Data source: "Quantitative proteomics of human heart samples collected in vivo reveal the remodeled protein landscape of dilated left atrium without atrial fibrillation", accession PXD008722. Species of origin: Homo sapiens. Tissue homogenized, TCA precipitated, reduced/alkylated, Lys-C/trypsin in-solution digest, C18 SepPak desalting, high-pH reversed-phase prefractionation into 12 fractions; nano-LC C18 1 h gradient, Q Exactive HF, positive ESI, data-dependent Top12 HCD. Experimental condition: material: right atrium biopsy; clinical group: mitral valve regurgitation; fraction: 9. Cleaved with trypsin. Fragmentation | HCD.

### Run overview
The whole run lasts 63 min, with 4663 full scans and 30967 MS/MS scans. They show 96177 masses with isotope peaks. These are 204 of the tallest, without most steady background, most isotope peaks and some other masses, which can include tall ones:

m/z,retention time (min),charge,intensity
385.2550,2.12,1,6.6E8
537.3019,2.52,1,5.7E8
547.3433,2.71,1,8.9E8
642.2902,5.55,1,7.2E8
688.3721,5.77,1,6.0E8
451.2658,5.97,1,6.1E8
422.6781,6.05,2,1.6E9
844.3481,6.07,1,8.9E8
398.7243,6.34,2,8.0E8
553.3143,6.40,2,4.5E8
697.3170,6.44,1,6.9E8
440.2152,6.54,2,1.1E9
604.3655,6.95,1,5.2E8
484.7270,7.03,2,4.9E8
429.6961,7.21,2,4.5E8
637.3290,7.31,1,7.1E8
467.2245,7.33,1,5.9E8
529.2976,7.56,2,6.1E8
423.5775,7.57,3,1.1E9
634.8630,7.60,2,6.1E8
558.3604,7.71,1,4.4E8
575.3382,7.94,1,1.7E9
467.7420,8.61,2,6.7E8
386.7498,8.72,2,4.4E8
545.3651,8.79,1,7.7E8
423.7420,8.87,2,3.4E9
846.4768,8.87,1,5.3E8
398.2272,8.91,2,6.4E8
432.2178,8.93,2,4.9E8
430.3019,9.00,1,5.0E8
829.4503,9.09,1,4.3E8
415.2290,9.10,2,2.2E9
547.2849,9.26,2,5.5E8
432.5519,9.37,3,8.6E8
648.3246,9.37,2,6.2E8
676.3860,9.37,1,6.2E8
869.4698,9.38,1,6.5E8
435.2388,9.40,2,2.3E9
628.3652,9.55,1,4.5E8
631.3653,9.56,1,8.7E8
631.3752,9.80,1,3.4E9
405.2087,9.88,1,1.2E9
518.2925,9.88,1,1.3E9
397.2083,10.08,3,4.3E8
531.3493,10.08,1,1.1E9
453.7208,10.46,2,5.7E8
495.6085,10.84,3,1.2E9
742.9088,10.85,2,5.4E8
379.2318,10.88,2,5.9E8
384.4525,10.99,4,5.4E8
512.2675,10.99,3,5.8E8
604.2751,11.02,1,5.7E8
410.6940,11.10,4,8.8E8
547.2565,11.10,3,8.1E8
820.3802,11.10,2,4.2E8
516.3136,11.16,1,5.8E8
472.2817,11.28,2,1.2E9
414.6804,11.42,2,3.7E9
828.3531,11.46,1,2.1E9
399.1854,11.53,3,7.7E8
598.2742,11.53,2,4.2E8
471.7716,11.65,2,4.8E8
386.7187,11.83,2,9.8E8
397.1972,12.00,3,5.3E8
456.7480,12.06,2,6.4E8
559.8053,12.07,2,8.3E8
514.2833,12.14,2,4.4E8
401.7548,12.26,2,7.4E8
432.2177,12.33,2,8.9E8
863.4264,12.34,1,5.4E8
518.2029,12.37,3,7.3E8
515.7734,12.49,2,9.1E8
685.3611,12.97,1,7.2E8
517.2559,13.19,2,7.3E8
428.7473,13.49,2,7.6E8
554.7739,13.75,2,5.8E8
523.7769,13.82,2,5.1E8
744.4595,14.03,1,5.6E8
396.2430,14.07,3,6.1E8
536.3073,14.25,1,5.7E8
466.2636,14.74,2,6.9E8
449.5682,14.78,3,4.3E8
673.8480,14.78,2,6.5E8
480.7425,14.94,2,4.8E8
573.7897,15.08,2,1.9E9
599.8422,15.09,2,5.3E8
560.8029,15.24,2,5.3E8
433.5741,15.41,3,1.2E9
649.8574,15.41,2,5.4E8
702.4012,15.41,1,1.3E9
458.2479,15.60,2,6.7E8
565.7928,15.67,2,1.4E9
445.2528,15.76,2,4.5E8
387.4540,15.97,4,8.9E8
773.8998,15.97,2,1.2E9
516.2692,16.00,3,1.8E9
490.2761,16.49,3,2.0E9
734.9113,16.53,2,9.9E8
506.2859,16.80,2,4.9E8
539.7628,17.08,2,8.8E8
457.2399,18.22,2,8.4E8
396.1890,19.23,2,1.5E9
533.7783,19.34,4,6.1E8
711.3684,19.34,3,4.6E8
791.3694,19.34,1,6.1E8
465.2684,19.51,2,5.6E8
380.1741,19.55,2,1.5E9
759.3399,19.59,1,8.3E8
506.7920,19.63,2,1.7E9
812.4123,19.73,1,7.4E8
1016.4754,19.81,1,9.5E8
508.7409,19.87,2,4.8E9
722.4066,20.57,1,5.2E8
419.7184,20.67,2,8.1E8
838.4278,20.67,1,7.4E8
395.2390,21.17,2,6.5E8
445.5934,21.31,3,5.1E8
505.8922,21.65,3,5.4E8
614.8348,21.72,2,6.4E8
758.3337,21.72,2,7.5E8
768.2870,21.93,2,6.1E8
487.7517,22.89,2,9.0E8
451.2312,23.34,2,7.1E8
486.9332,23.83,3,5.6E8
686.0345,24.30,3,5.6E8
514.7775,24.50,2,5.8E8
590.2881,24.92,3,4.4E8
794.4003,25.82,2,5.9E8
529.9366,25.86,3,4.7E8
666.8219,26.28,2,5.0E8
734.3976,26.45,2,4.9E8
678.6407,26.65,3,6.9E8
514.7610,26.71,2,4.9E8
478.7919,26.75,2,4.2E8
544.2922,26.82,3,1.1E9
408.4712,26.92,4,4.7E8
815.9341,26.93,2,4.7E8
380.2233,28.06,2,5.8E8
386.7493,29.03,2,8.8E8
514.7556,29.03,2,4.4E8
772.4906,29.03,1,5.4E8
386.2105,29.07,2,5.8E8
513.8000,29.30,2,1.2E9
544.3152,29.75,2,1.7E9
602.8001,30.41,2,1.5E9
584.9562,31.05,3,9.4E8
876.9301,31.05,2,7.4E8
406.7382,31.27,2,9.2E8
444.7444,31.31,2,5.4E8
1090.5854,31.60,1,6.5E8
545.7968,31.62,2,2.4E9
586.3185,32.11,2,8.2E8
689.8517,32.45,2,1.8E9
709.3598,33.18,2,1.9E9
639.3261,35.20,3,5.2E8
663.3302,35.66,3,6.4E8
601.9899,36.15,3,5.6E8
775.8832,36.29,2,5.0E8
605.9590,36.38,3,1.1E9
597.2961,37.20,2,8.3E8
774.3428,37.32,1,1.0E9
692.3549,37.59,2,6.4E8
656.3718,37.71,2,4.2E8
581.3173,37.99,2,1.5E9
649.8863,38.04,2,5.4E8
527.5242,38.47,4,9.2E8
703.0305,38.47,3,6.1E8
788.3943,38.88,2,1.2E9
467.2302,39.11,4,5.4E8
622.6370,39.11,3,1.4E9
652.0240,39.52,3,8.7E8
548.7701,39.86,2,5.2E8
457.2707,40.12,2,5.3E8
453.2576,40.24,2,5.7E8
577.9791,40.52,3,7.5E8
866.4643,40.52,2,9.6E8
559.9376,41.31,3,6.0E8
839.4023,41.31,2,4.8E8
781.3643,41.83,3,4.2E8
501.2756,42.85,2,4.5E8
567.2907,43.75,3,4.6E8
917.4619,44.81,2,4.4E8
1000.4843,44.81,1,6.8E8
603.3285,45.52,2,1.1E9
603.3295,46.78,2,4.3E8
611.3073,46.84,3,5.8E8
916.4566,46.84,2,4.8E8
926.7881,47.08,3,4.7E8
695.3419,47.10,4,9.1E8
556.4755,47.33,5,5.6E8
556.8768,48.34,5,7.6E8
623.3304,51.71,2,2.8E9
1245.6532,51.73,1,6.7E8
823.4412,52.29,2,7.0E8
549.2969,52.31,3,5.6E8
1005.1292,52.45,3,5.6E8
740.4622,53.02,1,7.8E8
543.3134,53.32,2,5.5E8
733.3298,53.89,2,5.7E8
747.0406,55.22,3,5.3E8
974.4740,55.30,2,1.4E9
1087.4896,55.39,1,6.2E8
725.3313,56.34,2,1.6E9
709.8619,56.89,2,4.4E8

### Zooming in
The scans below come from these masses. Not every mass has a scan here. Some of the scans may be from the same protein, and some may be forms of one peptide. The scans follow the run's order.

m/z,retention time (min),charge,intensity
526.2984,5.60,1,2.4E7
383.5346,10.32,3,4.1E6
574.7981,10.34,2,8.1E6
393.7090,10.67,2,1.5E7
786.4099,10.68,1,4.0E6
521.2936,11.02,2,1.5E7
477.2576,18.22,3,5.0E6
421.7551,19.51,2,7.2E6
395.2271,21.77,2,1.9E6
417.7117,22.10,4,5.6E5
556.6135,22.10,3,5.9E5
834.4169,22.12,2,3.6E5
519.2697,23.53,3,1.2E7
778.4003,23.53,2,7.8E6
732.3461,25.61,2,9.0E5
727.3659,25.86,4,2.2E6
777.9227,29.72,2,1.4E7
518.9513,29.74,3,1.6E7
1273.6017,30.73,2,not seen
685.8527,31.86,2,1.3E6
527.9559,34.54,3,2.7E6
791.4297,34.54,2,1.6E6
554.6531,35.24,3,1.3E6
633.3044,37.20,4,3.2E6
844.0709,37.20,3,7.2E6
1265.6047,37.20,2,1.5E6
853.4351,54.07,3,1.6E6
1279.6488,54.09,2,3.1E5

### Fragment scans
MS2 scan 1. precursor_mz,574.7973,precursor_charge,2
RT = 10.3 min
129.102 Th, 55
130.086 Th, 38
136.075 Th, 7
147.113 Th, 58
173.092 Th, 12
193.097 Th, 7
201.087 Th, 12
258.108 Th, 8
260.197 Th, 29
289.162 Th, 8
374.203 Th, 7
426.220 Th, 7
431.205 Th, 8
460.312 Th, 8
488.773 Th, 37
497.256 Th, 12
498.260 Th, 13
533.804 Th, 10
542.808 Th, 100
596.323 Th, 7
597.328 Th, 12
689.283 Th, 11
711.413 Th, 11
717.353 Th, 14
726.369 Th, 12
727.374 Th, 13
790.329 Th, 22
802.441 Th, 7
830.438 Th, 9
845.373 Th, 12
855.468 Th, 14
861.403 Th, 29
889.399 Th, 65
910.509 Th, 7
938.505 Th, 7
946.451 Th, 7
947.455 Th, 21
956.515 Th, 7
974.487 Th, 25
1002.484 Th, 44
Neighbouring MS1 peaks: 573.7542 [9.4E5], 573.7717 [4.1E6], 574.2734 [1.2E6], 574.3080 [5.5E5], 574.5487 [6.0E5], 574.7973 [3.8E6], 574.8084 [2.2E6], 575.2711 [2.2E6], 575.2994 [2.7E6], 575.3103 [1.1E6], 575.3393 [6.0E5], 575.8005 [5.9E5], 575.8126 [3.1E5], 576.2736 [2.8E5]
Possible peptides:
1) GDSGTRDTVLK, probability 0.98
Assigned peaks:
m/z 147.113: y1
m/z 260.197: y2
m/z 460.312: y4
m/z 488.773: y9++
m/z 689.283: b7
m/z 790.329: b8
m/z 889.399: b9
m/z 1002.484: b10
m/z 129.102: y1-H2O
m/z 130.086: y1-NH3
m/z 861.403: a9
m/z 974.487: a10
Further peaks fit a co-eluting peptide: AEGYEVAHGGR (2+), giving b2 201.087, b3 258.108, y3 289.162, y4 426.220, y5 497.256, y6 596.323

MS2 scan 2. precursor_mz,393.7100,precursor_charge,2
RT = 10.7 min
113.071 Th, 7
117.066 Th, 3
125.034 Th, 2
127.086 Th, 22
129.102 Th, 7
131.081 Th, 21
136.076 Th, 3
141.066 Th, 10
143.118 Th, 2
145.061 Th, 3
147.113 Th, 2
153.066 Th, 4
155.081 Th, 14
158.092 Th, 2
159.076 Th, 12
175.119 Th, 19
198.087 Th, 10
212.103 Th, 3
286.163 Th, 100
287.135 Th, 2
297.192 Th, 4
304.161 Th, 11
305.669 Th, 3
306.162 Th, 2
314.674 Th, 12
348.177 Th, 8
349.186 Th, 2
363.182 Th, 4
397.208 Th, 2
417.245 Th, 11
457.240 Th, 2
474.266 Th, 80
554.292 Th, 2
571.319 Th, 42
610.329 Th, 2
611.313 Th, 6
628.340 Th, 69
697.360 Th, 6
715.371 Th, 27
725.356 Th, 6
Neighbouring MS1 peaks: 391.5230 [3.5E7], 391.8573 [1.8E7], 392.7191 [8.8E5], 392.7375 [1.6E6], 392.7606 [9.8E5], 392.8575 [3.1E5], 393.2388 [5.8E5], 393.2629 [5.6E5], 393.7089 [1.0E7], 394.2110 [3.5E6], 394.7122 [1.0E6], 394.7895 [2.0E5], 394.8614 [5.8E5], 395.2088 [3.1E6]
Possible peptides:
1) ASGPGLER, probability 0.99
Assigned peaks:
m/z 175.119: y1
m/z 304.161: y2
m/z 417.245: y3
m/z 474.266: y4
m/z 571.319: y5
m/z 286.163: y5++
m/z 628.340: y6
m/z 314.674: y6++
m/z 715.371: y7
m/z 159.076: b2
m/z 158.092: y1-NH3
m/z 287.135: y2-NH3
m/z 457.240: y4-NH3
m/z 554.292: y5-NH3
m/z 610.329: y6-H2O
m/z 611.313: y6-NH3
m/z 305.669: y6-H2O++
m/z 306.162: y6-NH3++
m/z 697.360: y7-H2O
m/z 349.186: y7-H2O++
m/z 141.066: b2-H2O
m/z 198.087: b3-H2O
m/z 131.081: a2
m/z 117.066: internal SG-CO
m/z 127.086: internal GP-CO
m/z 145.061: internal SG
m/z 155.081: internal GP
m/z 212.103: internal GPG
m/z 397.208: internal PGLE

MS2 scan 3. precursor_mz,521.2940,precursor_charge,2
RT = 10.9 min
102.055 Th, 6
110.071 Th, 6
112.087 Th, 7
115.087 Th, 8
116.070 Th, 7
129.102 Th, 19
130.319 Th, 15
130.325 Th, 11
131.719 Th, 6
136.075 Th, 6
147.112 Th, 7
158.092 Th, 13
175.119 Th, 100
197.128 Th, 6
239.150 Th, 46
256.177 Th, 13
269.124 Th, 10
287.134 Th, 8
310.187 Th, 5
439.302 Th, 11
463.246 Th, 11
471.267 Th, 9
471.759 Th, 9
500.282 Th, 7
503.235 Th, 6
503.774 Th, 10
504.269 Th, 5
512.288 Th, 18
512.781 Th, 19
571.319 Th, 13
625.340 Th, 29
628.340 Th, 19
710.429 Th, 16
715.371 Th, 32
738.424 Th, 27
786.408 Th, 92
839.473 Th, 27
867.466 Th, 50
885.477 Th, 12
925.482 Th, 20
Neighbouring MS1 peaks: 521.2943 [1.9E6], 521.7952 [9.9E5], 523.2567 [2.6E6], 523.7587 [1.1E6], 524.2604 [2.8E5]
Relative to scan 2, the neutral mass is about 255.17 Da heavier. The peaks in common include scan 2's y1, y5, y6 and y7.
Possible peptides:
1) VRASGPGLER, probability 0.99
Assigned peaks:
m/z 175.119: y1
m/z 571.319: y5
m/z 628.340: y6
m/z 715.371: y7
m/z 786.408: y8
m/z 471.759: y9++
m/z 256.177: b2
m/z 471.267: b5
m/z 625.340: b7
m/z 738.424: b8
m/z 867.466: b9
m/z 158.092: y1-NH3
m/z 287.134: y2-NH3
m/z 925.482: y9-NH3
m/z 463.246: y9-NH3++
m/z 239.150: b2-NH3
m/z 310.187: b3-NH3
m/z 710.429: a8
m/z 839.473: a9
m/z 512.288: precursor-H2O++
m/z 512.781: precursor-NH3++
m/z 102.055: immonium E
m/z 112.087: immonium R-NH3

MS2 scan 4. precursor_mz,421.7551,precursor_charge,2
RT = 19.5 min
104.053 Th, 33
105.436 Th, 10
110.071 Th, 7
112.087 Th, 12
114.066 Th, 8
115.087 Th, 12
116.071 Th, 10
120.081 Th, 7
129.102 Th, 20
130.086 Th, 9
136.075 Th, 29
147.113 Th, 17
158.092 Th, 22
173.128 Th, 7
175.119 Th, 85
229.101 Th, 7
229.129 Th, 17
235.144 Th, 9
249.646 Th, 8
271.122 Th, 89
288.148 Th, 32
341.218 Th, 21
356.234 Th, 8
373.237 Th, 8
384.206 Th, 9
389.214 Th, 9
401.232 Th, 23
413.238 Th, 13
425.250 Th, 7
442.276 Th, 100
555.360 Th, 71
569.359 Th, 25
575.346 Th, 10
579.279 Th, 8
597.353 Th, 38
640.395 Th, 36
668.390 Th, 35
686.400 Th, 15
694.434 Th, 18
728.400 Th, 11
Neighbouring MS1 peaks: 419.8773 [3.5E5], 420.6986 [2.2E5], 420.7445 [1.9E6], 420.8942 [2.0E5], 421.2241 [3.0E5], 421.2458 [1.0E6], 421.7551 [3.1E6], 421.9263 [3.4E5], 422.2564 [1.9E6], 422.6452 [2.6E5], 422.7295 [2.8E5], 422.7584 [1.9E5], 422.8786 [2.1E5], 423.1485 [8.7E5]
Possible peptides:
1) MRIPVAR, probability 0.70
2) MRLPVAR, probability 0.30
Assigned peaks, assuming the first:
m/z 175.119: y1
m/z 442.276: y4
m/z 555.360: y5
m/z 356.234: y6++
m/z 288.148: b2
m/z 401.232: b3
m/z 249.646: b4++
m/z 597.353: b5
m/z 668.390: b6
m/z 158.092: y1-NH3
m/z 229.129: y2-NH3
m/z 425.250: y4-NH3
m/z 694.434: y6-NH3
m/z 271.122: b2-NH3
m/z 384.206: b3-NH3
m/z 373.237: a3
m/z 569.359: a5
m/z 640.395: a6
m/z 413.238: precursor-NH3++
m/z 104.053: immonium M
m/z 112.087: immonium R-NH3

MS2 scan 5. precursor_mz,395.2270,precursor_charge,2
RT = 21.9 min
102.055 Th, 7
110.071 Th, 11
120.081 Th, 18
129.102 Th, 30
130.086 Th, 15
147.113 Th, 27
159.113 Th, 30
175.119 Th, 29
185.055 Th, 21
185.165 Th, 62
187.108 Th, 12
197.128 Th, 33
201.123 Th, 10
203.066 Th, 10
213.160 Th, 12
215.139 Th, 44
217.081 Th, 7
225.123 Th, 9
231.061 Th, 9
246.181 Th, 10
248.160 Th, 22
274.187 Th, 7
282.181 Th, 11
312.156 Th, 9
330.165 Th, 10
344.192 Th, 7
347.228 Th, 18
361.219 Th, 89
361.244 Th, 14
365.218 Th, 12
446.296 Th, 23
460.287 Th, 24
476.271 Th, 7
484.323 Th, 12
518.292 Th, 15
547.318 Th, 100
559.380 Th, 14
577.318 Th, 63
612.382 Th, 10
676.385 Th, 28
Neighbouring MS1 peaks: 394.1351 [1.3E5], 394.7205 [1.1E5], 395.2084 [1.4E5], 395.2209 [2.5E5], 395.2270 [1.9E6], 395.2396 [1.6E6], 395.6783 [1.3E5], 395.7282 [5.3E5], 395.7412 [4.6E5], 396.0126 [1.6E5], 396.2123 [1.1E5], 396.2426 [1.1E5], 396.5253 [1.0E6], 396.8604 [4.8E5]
Possible peptides:
1) ELSVSVR, probability 0.99
Assigned peaks:
m/z 175.119: y1
m/z 274.187: y2
m/z 361.219: y3
m/z 460.287: y4
m/z 547.318: y5
m/z 330.165: b3
m/z 344.192: y3-NH3
m/z 225.123: b2-H2O
m/z 312.156: b3-H2O
m/z 102.055: a1
m/z 215.139: a2

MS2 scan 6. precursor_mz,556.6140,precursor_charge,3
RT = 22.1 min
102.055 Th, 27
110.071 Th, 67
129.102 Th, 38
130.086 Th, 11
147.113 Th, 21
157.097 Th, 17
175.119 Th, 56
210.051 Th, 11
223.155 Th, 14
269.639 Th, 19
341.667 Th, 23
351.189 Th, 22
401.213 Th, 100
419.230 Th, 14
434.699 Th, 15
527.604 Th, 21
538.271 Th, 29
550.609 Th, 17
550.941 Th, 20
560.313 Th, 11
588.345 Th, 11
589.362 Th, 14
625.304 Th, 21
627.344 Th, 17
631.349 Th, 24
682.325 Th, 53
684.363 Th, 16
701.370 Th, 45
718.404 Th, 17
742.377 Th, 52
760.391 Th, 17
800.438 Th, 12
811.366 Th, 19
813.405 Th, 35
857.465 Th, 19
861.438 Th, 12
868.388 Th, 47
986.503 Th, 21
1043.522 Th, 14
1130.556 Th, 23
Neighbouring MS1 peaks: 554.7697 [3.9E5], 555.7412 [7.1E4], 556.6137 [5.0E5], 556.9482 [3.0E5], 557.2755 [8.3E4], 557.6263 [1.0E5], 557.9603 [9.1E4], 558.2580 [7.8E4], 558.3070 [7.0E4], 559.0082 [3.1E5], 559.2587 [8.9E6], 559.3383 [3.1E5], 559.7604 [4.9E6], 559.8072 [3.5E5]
Possible peptides:
1) SPFRVNVGEGSHPER, probability 0.99
Assigned peaks:
m/z 175.119: y1
m/z 401.213: y3
m/z 538.271: y4
m/z 269.639: y4++
m/z 625.304: y5
m/z 682.325: y6
m/z 341.667: y6++
m/z 811.366: y7
m/z 868.388: y8
m/z 434.699: y8++
m/z 742.377: y13++
m/z 527.604: y14+++
m/z 701.370: b6
m/z 351.189: b6++
m/z 800.438: b7
m/z 857.465: b8
m/z 986.503: b9
m/z 1043.522: b10
m/z 1130.556: b11
m/z 157.097: a2
m/z 550.609: precursor-H2O+++
m/z 550.941: precursor-NH3+++
m/z 102.055: immonium E
m/z 110.071: immonium H

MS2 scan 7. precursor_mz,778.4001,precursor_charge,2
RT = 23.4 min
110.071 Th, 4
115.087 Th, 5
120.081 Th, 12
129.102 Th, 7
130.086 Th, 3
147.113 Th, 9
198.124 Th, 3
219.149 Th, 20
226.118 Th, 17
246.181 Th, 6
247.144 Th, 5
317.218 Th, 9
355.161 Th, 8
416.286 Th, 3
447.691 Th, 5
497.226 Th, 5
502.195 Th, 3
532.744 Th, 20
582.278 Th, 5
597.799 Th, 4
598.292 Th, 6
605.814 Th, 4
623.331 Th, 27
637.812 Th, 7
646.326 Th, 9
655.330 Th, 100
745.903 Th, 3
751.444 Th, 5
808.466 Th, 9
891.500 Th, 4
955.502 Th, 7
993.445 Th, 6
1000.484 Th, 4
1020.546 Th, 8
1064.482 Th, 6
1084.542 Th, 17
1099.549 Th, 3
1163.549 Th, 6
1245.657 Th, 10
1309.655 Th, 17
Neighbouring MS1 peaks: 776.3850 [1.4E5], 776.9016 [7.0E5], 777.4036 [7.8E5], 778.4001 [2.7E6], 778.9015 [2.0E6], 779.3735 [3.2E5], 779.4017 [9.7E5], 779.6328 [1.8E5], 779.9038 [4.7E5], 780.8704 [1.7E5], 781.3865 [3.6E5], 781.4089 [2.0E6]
Possible peptides:
1) FVPQEM[Oxidation]GPHTVAVK, probability 0.99
Assigned peaks:
m/z 147.113: y1
m/z 246.181: y2
m/z 317.218: y3
m/z 416.286: y4
m/z 751.444: y7
m/z 808.466: y8
m/z 955.502: y9
m/z 1084.542: y10
m/z 1309.655: y12
m/z 655.330: y12++
m/z 247.144: b2
m/z 129.102: y1-H2O
m/z 130.086: y1-NH3
m/z 891.500: y9-CH4SO
m/z 1020.546: y10-CH4SO
m/z 597.799: y11-H2O++
m/z 598.292: y11-NH3++
m/z 1245.657: y12-CH4SO
m/z 623.331: y12-CH4SO++
m/z 646.326: y12-H2O++
m/z 219.149: a2
m/z 198.124: internal PQ-CO
m/z 226.118: internal PQ
m/z 355.161: internal PQE
m/z 502.195: internal PQEM[Oxidation]
m/z 110.071: immonium H
m/z 120.081: immonium F

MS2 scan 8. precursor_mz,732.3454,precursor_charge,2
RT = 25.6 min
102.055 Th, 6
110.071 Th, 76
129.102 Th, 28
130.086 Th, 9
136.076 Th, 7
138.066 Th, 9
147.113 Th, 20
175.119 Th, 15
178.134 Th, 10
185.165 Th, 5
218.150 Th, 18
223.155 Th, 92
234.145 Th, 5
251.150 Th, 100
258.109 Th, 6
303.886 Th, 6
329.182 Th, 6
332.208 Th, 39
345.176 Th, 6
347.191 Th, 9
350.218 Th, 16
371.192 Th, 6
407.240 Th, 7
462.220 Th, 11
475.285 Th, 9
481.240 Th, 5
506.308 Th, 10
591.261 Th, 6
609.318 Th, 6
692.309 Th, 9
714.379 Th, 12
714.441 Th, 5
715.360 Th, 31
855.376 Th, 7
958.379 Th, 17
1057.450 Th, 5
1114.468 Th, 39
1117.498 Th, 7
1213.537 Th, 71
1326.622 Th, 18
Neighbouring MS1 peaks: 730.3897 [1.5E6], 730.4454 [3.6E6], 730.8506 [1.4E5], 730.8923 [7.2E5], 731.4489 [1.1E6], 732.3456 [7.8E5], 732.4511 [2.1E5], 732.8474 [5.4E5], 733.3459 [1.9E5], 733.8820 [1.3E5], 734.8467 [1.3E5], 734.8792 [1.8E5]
Possible peptides:
1) HLVGVCYTEDEAK, probability 0.99
Assigned peaks:
m/z 147.113: y1
m/z 218.150: y2
m/z 347.191: y3
m/z 462.220: y4
m/z 591.261: y5
m/z 692.309: y6
m/z 855.376: y7
m/z 958.379: y8
m/z 1057.450: y9
m/z 1114.468: y10
m/z 1213.537: y11
m/z 1326.622: y12
m/z 251.150: b2
m/z 350.218: b3
m/z 407.240: b4
m/z 506.308: b5
m/z 609.318: b6
m/z 1117.498: b10
m/z 129.102: y1-H2O
m/z 130.086: y1-NH3
m/z 329.182: y3-H2O
m/z 332.208: b3-H2O
m/z 223.155: a2
m/z 102.055: immonium E
m/z 110.071: immonium H
m/z 136.076: immonium Y

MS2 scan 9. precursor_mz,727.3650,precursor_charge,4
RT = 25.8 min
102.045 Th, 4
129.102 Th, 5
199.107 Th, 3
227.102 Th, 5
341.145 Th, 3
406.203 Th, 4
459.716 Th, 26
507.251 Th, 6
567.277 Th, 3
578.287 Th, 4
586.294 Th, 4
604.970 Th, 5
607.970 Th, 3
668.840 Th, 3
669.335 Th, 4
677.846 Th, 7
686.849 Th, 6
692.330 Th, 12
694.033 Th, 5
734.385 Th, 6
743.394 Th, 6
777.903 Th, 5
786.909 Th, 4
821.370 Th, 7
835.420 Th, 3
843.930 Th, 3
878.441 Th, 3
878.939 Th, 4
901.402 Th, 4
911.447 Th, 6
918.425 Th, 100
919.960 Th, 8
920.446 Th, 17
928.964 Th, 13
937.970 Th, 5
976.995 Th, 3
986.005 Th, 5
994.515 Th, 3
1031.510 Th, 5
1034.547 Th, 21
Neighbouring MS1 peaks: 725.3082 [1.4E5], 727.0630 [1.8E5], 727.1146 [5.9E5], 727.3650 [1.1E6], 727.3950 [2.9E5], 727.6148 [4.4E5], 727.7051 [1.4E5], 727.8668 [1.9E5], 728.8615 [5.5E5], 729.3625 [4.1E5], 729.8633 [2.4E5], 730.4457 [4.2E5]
Possible peptides:
1) QKTHVHIGEGPSTISNSTIPENATSSGR isolated at M+1, probability 0.90
Assigned peaks:
m/z 406.203: y4
m/z 507.251: y5
m/z 578.287: y6
m/z 692.330: y7
m/z 821.370: y8
m/z 918.425: y9
m/z 459.716: y9++
m/z 1031.510: y10
m/z 686.849: b13++
m/z 743.394: b14++
m/z 786.909: b15++
m/z 843.930: b16++
m/z 937.970: b18++
m/z 994.515: b19++
m/z 901.402: y9-NH3
m/z 677.846: b13-H2O++
m/z 734.385: b14-H2O++
m/z 777.903: b15-H2O++
m/z 835.420: b16-NH3++
m/z 878.441: b17-H2O++
m/z 878.939: b17-NH3++
m/z 928.964: b18-H2O++
m/z 986.005: b19-NH3++
m/z 199.107: internal PE-CO
m/z 227.102: internal PE
m/z 341.145: internal PEN

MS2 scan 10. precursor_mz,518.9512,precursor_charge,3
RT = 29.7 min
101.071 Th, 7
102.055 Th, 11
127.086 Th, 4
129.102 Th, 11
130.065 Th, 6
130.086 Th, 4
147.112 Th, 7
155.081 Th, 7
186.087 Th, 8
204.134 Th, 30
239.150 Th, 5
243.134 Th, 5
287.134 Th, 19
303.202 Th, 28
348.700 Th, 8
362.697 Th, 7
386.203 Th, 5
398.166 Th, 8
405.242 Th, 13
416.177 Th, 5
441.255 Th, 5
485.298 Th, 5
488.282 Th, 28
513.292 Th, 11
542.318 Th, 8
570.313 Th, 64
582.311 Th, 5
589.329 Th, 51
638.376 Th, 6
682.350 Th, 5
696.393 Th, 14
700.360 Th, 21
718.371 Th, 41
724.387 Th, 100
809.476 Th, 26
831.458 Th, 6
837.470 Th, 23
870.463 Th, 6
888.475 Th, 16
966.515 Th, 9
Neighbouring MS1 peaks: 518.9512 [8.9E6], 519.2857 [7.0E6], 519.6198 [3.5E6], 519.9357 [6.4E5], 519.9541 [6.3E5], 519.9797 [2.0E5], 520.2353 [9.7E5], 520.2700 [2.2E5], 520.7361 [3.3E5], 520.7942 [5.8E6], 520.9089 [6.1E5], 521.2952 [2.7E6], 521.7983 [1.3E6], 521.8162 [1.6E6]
Possible peptides:
1) VRAWGPGLETGQVGK, probability 0.99
Assigned peaks:
m/z 147.112: y1
m/z 204.134: y2
m/z 303.202: y3
m/z 488.282: y5
m/z 589.329: y6
m/z 718.371: y7
m/z 831.458: y8
m/z 888.475: y9
m/z 513.292: b4
m/z 570.313: b5
m/z 724.387: b7
m/z 362.697: b7++
m/z 837.470: b8
m/z 966.515: b9
m/z 129.102: y1-H2O
m/z 130.086: y1-NH3
m/z 700.360: y7-H2O
m/z 870.463: y9-H2O
m/z 239.150: b2-NH3
m/z 485.298: a4
m/z 542.318: a5
m/z 696.393: a7
m/z 809.476: a8
m/z 127.086: internal GP-CO
m/z 155.081: internal GP
m/z 186.087: internal GQ
m/z 243.134: internal LE
m/z 287.134: internal TGQ
m/z 386.203: internal TGQV
m/z 416.177: internal ETGQ
m/z 101.071: immonium Q
m/z 102.055: immonium E

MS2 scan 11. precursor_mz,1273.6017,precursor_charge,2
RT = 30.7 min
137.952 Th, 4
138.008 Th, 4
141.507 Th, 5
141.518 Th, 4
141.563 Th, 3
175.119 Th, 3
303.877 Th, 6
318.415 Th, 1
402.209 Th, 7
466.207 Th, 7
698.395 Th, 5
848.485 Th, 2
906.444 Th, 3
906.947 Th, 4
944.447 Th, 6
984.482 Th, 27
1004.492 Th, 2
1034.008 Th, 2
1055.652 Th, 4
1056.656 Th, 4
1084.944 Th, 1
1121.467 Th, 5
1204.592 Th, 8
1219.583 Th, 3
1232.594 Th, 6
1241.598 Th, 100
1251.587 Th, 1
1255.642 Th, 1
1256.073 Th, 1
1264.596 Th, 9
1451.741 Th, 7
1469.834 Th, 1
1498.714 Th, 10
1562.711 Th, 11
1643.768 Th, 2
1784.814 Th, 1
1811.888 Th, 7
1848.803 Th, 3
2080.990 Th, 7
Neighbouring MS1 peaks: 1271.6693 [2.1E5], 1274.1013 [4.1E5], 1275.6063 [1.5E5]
Possible peptides:
1) KANIRDNGDGTYTVSYLPDM[Oxidation]SGR, probability 0.60
2) anything else, probability 0.40
Assigned peaks:
m/z 175.119: y1
m/z 466.207: y4
m/z 1562.711: y14
m/z 1848.803: y17
m/z 698.395: b6
m/z 984.482: b9
m/z 2080.990: b19
m/z 402.209: y4-CH4SO
m/z 1498.714: y14-CH4SO
m/z 1784.814: y17-CH4SO
m/z 1241.598: precursor-CH4SO++
m/z 1264.596: precursor-H2O++

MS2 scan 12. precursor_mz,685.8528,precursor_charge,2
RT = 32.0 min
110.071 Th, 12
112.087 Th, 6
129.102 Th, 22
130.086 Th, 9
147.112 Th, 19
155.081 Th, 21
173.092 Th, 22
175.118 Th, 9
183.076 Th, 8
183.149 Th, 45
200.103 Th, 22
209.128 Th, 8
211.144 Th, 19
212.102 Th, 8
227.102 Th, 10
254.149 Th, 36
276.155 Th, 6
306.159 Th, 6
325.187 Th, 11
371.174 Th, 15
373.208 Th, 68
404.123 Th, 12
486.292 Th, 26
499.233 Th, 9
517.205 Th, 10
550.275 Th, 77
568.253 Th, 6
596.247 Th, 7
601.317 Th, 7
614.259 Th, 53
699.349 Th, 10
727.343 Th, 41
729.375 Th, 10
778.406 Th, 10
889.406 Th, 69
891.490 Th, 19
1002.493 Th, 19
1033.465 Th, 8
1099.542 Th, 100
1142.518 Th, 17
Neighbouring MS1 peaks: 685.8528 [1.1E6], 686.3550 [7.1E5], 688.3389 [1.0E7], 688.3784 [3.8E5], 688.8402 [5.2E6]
Possible peptides:
1) ATVPIC[Carbamidomethyl]QDIPEK, probability 0.99
Assigned peaks:
m/z 147.112: y1
m/z 276.155: y2
m/z 373.208: y3
m/z 486.292: y4
m/z 601.317: y5
m/z 729.375: y6
m/z 889.406: y7
m/z 1002.493: y8
m/z 1099.542: y9
m/z 550.275: y9++
m/z 173.092: b2
m/z 129.102: y1-H2O
m/z 130.086: y1-NH3
m/z 155.081: b2-H2O
m/z 254.149: b3-H2O
m/z 183.149: internal PI-CO
m/z 211.144: internal PI
m/z 227.102: internal PE
m/z 371.174: internal PIC[Carbamidomethyl]
m/z 404.123: internal C[Carbamidomethyl]QD
m/z 499.233: internal PIC[Carbamidomethyl]Q
m/z 517.205: internal IC[Carbamidomethyl]QD
m/z 614.259: internal PIC[Carbamidomethyl]QD
m/z 727.343: internal PIC[Carbamidomethyl]QDI

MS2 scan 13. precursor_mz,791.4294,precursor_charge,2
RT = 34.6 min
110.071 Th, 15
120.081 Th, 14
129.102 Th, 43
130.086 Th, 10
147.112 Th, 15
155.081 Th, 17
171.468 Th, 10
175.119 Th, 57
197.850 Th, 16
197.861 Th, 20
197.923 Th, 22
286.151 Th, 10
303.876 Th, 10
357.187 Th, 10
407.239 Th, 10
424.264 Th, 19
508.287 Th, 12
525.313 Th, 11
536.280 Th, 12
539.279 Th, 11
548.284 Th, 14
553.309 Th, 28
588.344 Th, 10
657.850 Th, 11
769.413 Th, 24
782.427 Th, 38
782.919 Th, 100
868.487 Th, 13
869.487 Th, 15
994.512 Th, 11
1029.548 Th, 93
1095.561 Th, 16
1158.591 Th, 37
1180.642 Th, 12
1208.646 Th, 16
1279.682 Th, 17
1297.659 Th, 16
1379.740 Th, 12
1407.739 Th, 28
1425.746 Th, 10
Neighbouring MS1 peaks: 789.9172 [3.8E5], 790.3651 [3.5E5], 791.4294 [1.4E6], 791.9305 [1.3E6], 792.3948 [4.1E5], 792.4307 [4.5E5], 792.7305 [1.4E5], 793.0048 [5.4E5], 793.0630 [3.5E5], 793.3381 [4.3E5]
Possible peptides:
1) GPLREPC[Carbamidomethyl]ALTLAQR, probability 0.99
Assigned peaks:
m/z 175.119: y1
m/z 588.344: y5
m/z 1029.548: y9
m/z 1158.591: y10
m/z 657.850: y11++
m/z 155.081: b2
m/z 424.264: b4
m/z 553.309: b5
m/z 994.512: b9
m/z 1095.561: b10
m/z 548.284: b10++
m/z 1208.646: b11
m/z 1279.682: b12
m/z 1407.739: b13
m/z 286.151: y2-NH3
m/z 357.187: y3-NH3
m/z 1297.659: y11-NH3
m/z 407.239: b4-NH3
m/z 536.280: b5-NH3
m/z 539.279: b10-H2O++
m/z 525.313: a5
m/z 1180.642: a11
m/z 1379.740: a13
m/z 782.427: precursor-H2O++
m/z 782.919: precursor-NH3++

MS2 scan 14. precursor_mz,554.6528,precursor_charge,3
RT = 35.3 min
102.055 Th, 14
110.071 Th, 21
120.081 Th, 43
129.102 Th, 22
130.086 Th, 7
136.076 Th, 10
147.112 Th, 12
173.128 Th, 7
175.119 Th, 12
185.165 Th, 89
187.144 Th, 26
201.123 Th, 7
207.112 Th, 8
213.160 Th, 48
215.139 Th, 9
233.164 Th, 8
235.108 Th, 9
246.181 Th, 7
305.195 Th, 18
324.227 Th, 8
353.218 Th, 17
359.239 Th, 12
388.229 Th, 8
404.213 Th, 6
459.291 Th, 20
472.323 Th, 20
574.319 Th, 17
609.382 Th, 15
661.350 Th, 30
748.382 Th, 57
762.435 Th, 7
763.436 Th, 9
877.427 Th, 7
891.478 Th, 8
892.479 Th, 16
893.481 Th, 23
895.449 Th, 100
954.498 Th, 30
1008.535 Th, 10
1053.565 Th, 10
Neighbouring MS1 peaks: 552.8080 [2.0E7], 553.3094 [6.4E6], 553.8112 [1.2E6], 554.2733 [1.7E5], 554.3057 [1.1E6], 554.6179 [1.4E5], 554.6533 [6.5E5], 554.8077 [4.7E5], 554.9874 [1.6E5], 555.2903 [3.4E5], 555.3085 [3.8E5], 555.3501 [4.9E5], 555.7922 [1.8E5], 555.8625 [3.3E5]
Possible peptides:
1) ARLLVGNDDVHIIAR, probability 0.90
Assigned peaks:
m/z 175.119: y1
m/z 359.239: y3
m/z 472.323: y4
m/z 609.382: y5
m/z 305.195: y5++
m/z 954.498: b9
m/z 1053.565: b10
m/z 110.071: immonium H

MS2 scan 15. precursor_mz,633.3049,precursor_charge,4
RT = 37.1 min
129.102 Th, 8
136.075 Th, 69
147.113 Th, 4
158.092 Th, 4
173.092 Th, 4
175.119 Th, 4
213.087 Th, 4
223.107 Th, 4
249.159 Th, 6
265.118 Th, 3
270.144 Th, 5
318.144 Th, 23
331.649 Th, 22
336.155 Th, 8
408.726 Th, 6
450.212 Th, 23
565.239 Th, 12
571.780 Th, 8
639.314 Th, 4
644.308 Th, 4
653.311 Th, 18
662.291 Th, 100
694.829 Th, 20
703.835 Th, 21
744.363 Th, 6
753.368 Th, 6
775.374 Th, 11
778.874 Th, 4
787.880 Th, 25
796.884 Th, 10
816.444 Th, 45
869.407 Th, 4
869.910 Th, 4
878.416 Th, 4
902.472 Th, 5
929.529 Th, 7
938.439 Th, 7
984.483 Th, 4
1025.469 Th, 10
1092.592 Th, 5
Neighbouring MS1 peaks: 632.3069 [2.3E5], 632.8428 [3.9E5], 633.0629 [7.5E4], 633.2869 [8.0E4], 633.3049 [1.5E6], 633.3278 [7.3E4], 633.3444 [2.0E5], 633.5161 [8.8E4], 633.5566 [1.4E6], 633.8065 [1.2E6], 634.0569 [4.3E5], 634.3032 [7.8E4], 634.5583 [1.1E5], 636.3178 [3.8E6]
Possible peptides:
1) KANIRDNGDGTYTVSYLPDMSGR, probability 0.99
Assigned peaks:
m/z 175.119: y1
m/z 450.212: y4
m/z 565.239: y5
m/z 662.291: y6
m/z 331.649: y6++
m/z 775.374: y7
m/z 938.439: y8
m/z 1025.469: y9
m/z 694.829: y12++
m/z 984.483: b9
m/z 571.780: b11++
m/z 653.311: b12++
m/z 703.835: b13++
m/z 753.368: b14++
m/z 796.884: b15++
m/z 878.416: b16++
m/z 158.092: y1-NH3
m/z 644.308: b12-H2O++
m/z 744.363: b14-H2O++
m/z 787.880: b15-H2O++
m/z 869.407: b16-H2O++
m/z 869.910: b16-NH3++
m/z 213.087: internal PD
m/z 265.118: internal TY
m/z 136.075: immonium Y

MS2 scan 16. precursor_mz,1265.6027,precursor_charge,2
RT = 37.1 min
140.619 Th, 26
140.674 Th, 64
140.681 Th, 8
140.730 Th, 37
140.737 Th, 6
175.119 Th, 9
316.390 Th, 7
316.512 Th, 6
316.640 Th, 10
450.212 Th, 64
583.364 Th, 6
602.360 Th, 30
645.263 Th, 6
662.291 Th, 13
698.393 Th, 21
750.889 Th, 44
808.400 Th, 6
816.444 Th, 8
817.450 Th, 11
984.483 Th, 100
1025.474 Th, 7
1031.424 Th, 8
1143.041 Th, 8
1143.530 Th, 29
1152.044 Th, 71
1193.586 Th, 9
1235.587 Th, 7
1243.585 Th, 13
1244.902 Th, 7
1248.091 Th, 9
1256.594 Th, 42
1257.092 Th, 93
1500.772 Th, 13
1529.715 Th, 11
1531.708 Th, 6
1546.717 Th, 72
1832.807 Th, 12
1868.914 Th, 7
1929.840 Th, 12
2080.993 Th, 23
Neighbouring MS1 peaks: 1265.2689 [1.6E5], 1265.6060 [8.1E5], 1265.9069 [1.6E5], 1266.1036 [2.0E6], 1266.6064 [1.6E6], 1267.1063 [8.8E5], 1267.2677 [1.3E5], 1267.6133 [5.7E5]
The same neutral mass as scan 15, in a different charge state and at about the same time. The peaks in common include scan 15's b9, y1, y4, y6 and y9.
Possible peptides:
1) KANIRDNGDGTYTVSYLPDMSGR, probability 0.90
Assigned peaks:
m/z 175.119: y1
m/z 450.212: y4
m/z 662.291: y6
m/z 1025.474: y9
m/z 1546.717: y14
m/z 1832.807: y17
m/z 583.364: b5
m/z 698.393: b6
m/z 984.483: b9
m/z 1868.914: b17
m/z 2080.993: b19
m/z 645.263: y6-NH3
m/z 1929.840: y18-H2O
m/z 1256.594: precursor-H2O++
m/z 1257.092: precursor-NH3++

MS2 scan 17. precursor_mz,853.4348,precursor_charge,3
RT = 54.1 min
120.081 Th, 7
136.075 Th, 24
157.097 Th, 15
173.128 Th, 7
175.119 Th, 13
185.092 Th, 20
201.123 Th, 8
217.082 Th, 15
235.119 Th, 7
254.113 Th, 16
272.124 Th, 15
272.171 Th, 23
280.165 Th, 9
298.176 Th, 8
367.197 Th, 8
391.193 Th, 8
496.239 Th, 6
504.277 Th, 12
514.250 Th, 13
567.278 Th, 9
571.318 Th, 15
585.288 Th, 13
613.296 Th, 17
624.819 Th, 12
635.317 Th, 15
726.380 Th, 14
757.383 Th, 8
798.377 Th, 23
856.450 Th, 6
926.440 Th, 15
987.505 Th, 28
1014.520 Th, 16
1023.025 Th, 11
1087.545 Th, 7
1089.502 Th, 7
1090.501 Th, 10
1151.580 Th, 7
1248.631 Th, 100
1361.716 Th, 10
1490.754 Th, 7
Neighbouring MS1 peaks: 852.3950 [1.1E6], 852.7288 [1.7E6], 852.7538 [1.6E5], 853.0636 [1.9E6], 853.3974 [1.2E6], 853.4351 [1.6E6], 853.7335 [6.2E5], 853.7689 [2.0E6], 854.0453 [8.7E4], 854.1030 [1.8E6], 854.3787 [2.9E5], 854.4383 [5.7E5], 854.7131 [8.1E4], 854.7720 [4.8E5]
Possible peptides:
1) SPSLEAPSLWEIPHSAVADAVEPR, probability 0.99
Assigned peaks:
m/z 175.119: y1
m/z 272.171: y2
m/z 571.318: y5
m/z 757.383: y7
m/z 856.450: y8
m/z 1014.520: y10
m/z 1151.580: y11
m/z 1248.631: y12
m/z 624.819: y12++
m/z 1361.716: y13
m/z 1490.754: y14
m/z 987.505: y18++
m/z 1023.025: y19++
m/z 1087.545: y20++
m/z 185.092: b2
m/z 272.124: b3
m/z 514.250: b5
m/z 585.288: b6
m/z 254.113: b3-H2O
m/z 367.197: b4-H2O
m/z 496.239: b5-H2O
m/z 567.278: b6-H2O
m/z 157.097: a2
m/z 173.128: internal SL-CO
m/z 201.123: internal SL
m/z 235.119: internal PH
m/z 280.165: internal PSL-H2O
m/z 298.176: internal PSL
m/z 613.296: internal PSLWE
m/z 726.380: internal PSLWEI

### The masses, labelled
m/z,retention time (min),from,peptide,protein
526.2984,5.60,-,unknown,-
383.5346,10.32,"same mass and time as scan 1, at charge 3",GDSGTRDTVLK,HUWE1
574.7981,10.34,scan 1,GDSGTRDTVLK,HUWE1
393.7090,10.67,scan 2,ASGPGLER,FLNC
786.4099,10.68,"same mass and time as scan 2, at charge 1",ASGPGLER,FLNC
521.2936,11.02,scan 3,VRASGPGLER,FLNC
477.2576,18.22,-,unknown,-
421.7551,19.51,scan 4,MRIPVAR (I or L uncertain),KIF21A (or a close relative)
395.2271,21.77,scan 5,ELSVSVR,UTRN
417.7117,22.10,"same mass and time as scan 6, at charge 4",SPFRVNVGEGSHPER,FLNC
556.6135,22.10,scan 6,SPFRVNVGEGSHPER,FLNC
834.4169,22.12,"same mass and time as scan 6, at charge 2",SPFRVNVGEGSHPER,FLNC
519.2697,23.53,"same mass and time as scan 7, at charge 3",FVPQEM[Oxidation]GPHTVAVK,FLNC
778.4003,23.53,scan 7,FVPQEM[Oxidation]GPHTVAVK,FLNC
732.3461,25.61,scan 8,HLVGVCYTEDEAK,CYC1
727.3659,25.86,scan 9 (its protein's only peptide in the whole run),QKTHVHIGEGPSTISNSTIPENATSSGR isolated at M+1,TBC1D4 (rests on one peptide)
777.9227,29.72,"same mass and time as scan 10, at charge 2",VRAWGPGLETGQVGK,FLNC
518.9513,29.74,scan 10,VRAWGPGLETGQVGK,FLNC
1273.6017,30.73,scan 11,KANIRDNGDGTYTVSYLPDM[Oxidation]SGR (uncertain),"FLNC, if the peptide is right"
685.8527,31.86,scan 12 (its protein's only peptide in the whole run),ATVPIC[Carbamidomethyl]QDIPEK,GUCY1A1 (rests on one peptide)
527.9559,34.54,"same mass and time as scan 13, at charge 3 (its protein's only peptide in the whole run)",GPLREPC[Carbamidomethyl]ALTLAQR,OCRL (rests on one peptide)
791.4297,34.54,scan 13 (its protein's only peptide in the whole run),GPLREPC[Carbamidomethyl]ALTLAQR,OCRL (rests on one peptide)
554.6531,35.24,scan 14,ARLLVGNDDVHIIAR,HUWE1
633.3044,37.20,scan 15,KANIRDNGDGTYTVSYLPDMSGR,FLNC
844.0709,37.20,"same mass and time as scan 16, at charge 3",KANIRDNGDGTYTVSYLPDMSGR,FLNC
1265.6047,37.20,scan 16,KANIRDNGDGTYTVSYLPDMSGR,FLNC
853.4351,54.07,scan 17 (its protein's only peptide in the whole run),SPSLEAPSLWEIPHSAVADAVEPR,PROB1 (rests on one peptide)
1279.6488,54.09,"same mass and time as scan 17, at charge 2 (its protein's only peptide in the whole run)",SPSLEAPSLWEIPHSAVADAVEPR,PROB1 (rests on one peptide)

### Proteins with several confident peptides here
- Scans 1 and 14: 2 peptides of E3 ubiquitin-protein ligase HUWE1 (HUWE1, Q7Z6Z7). These scans cover residues 2604-2618 and 3611-3621 of its 4374 residues.
- Scans 2, 3, 6, 7, 10, 15 and 16: 6 peptides of Filamin-C (FLNC, Q14315). These scans cover residues 574-588, 752-766, 1158-1167, 1587-1609 and 2278-2291 of its 2725 residues. Scan 11 may belong here too.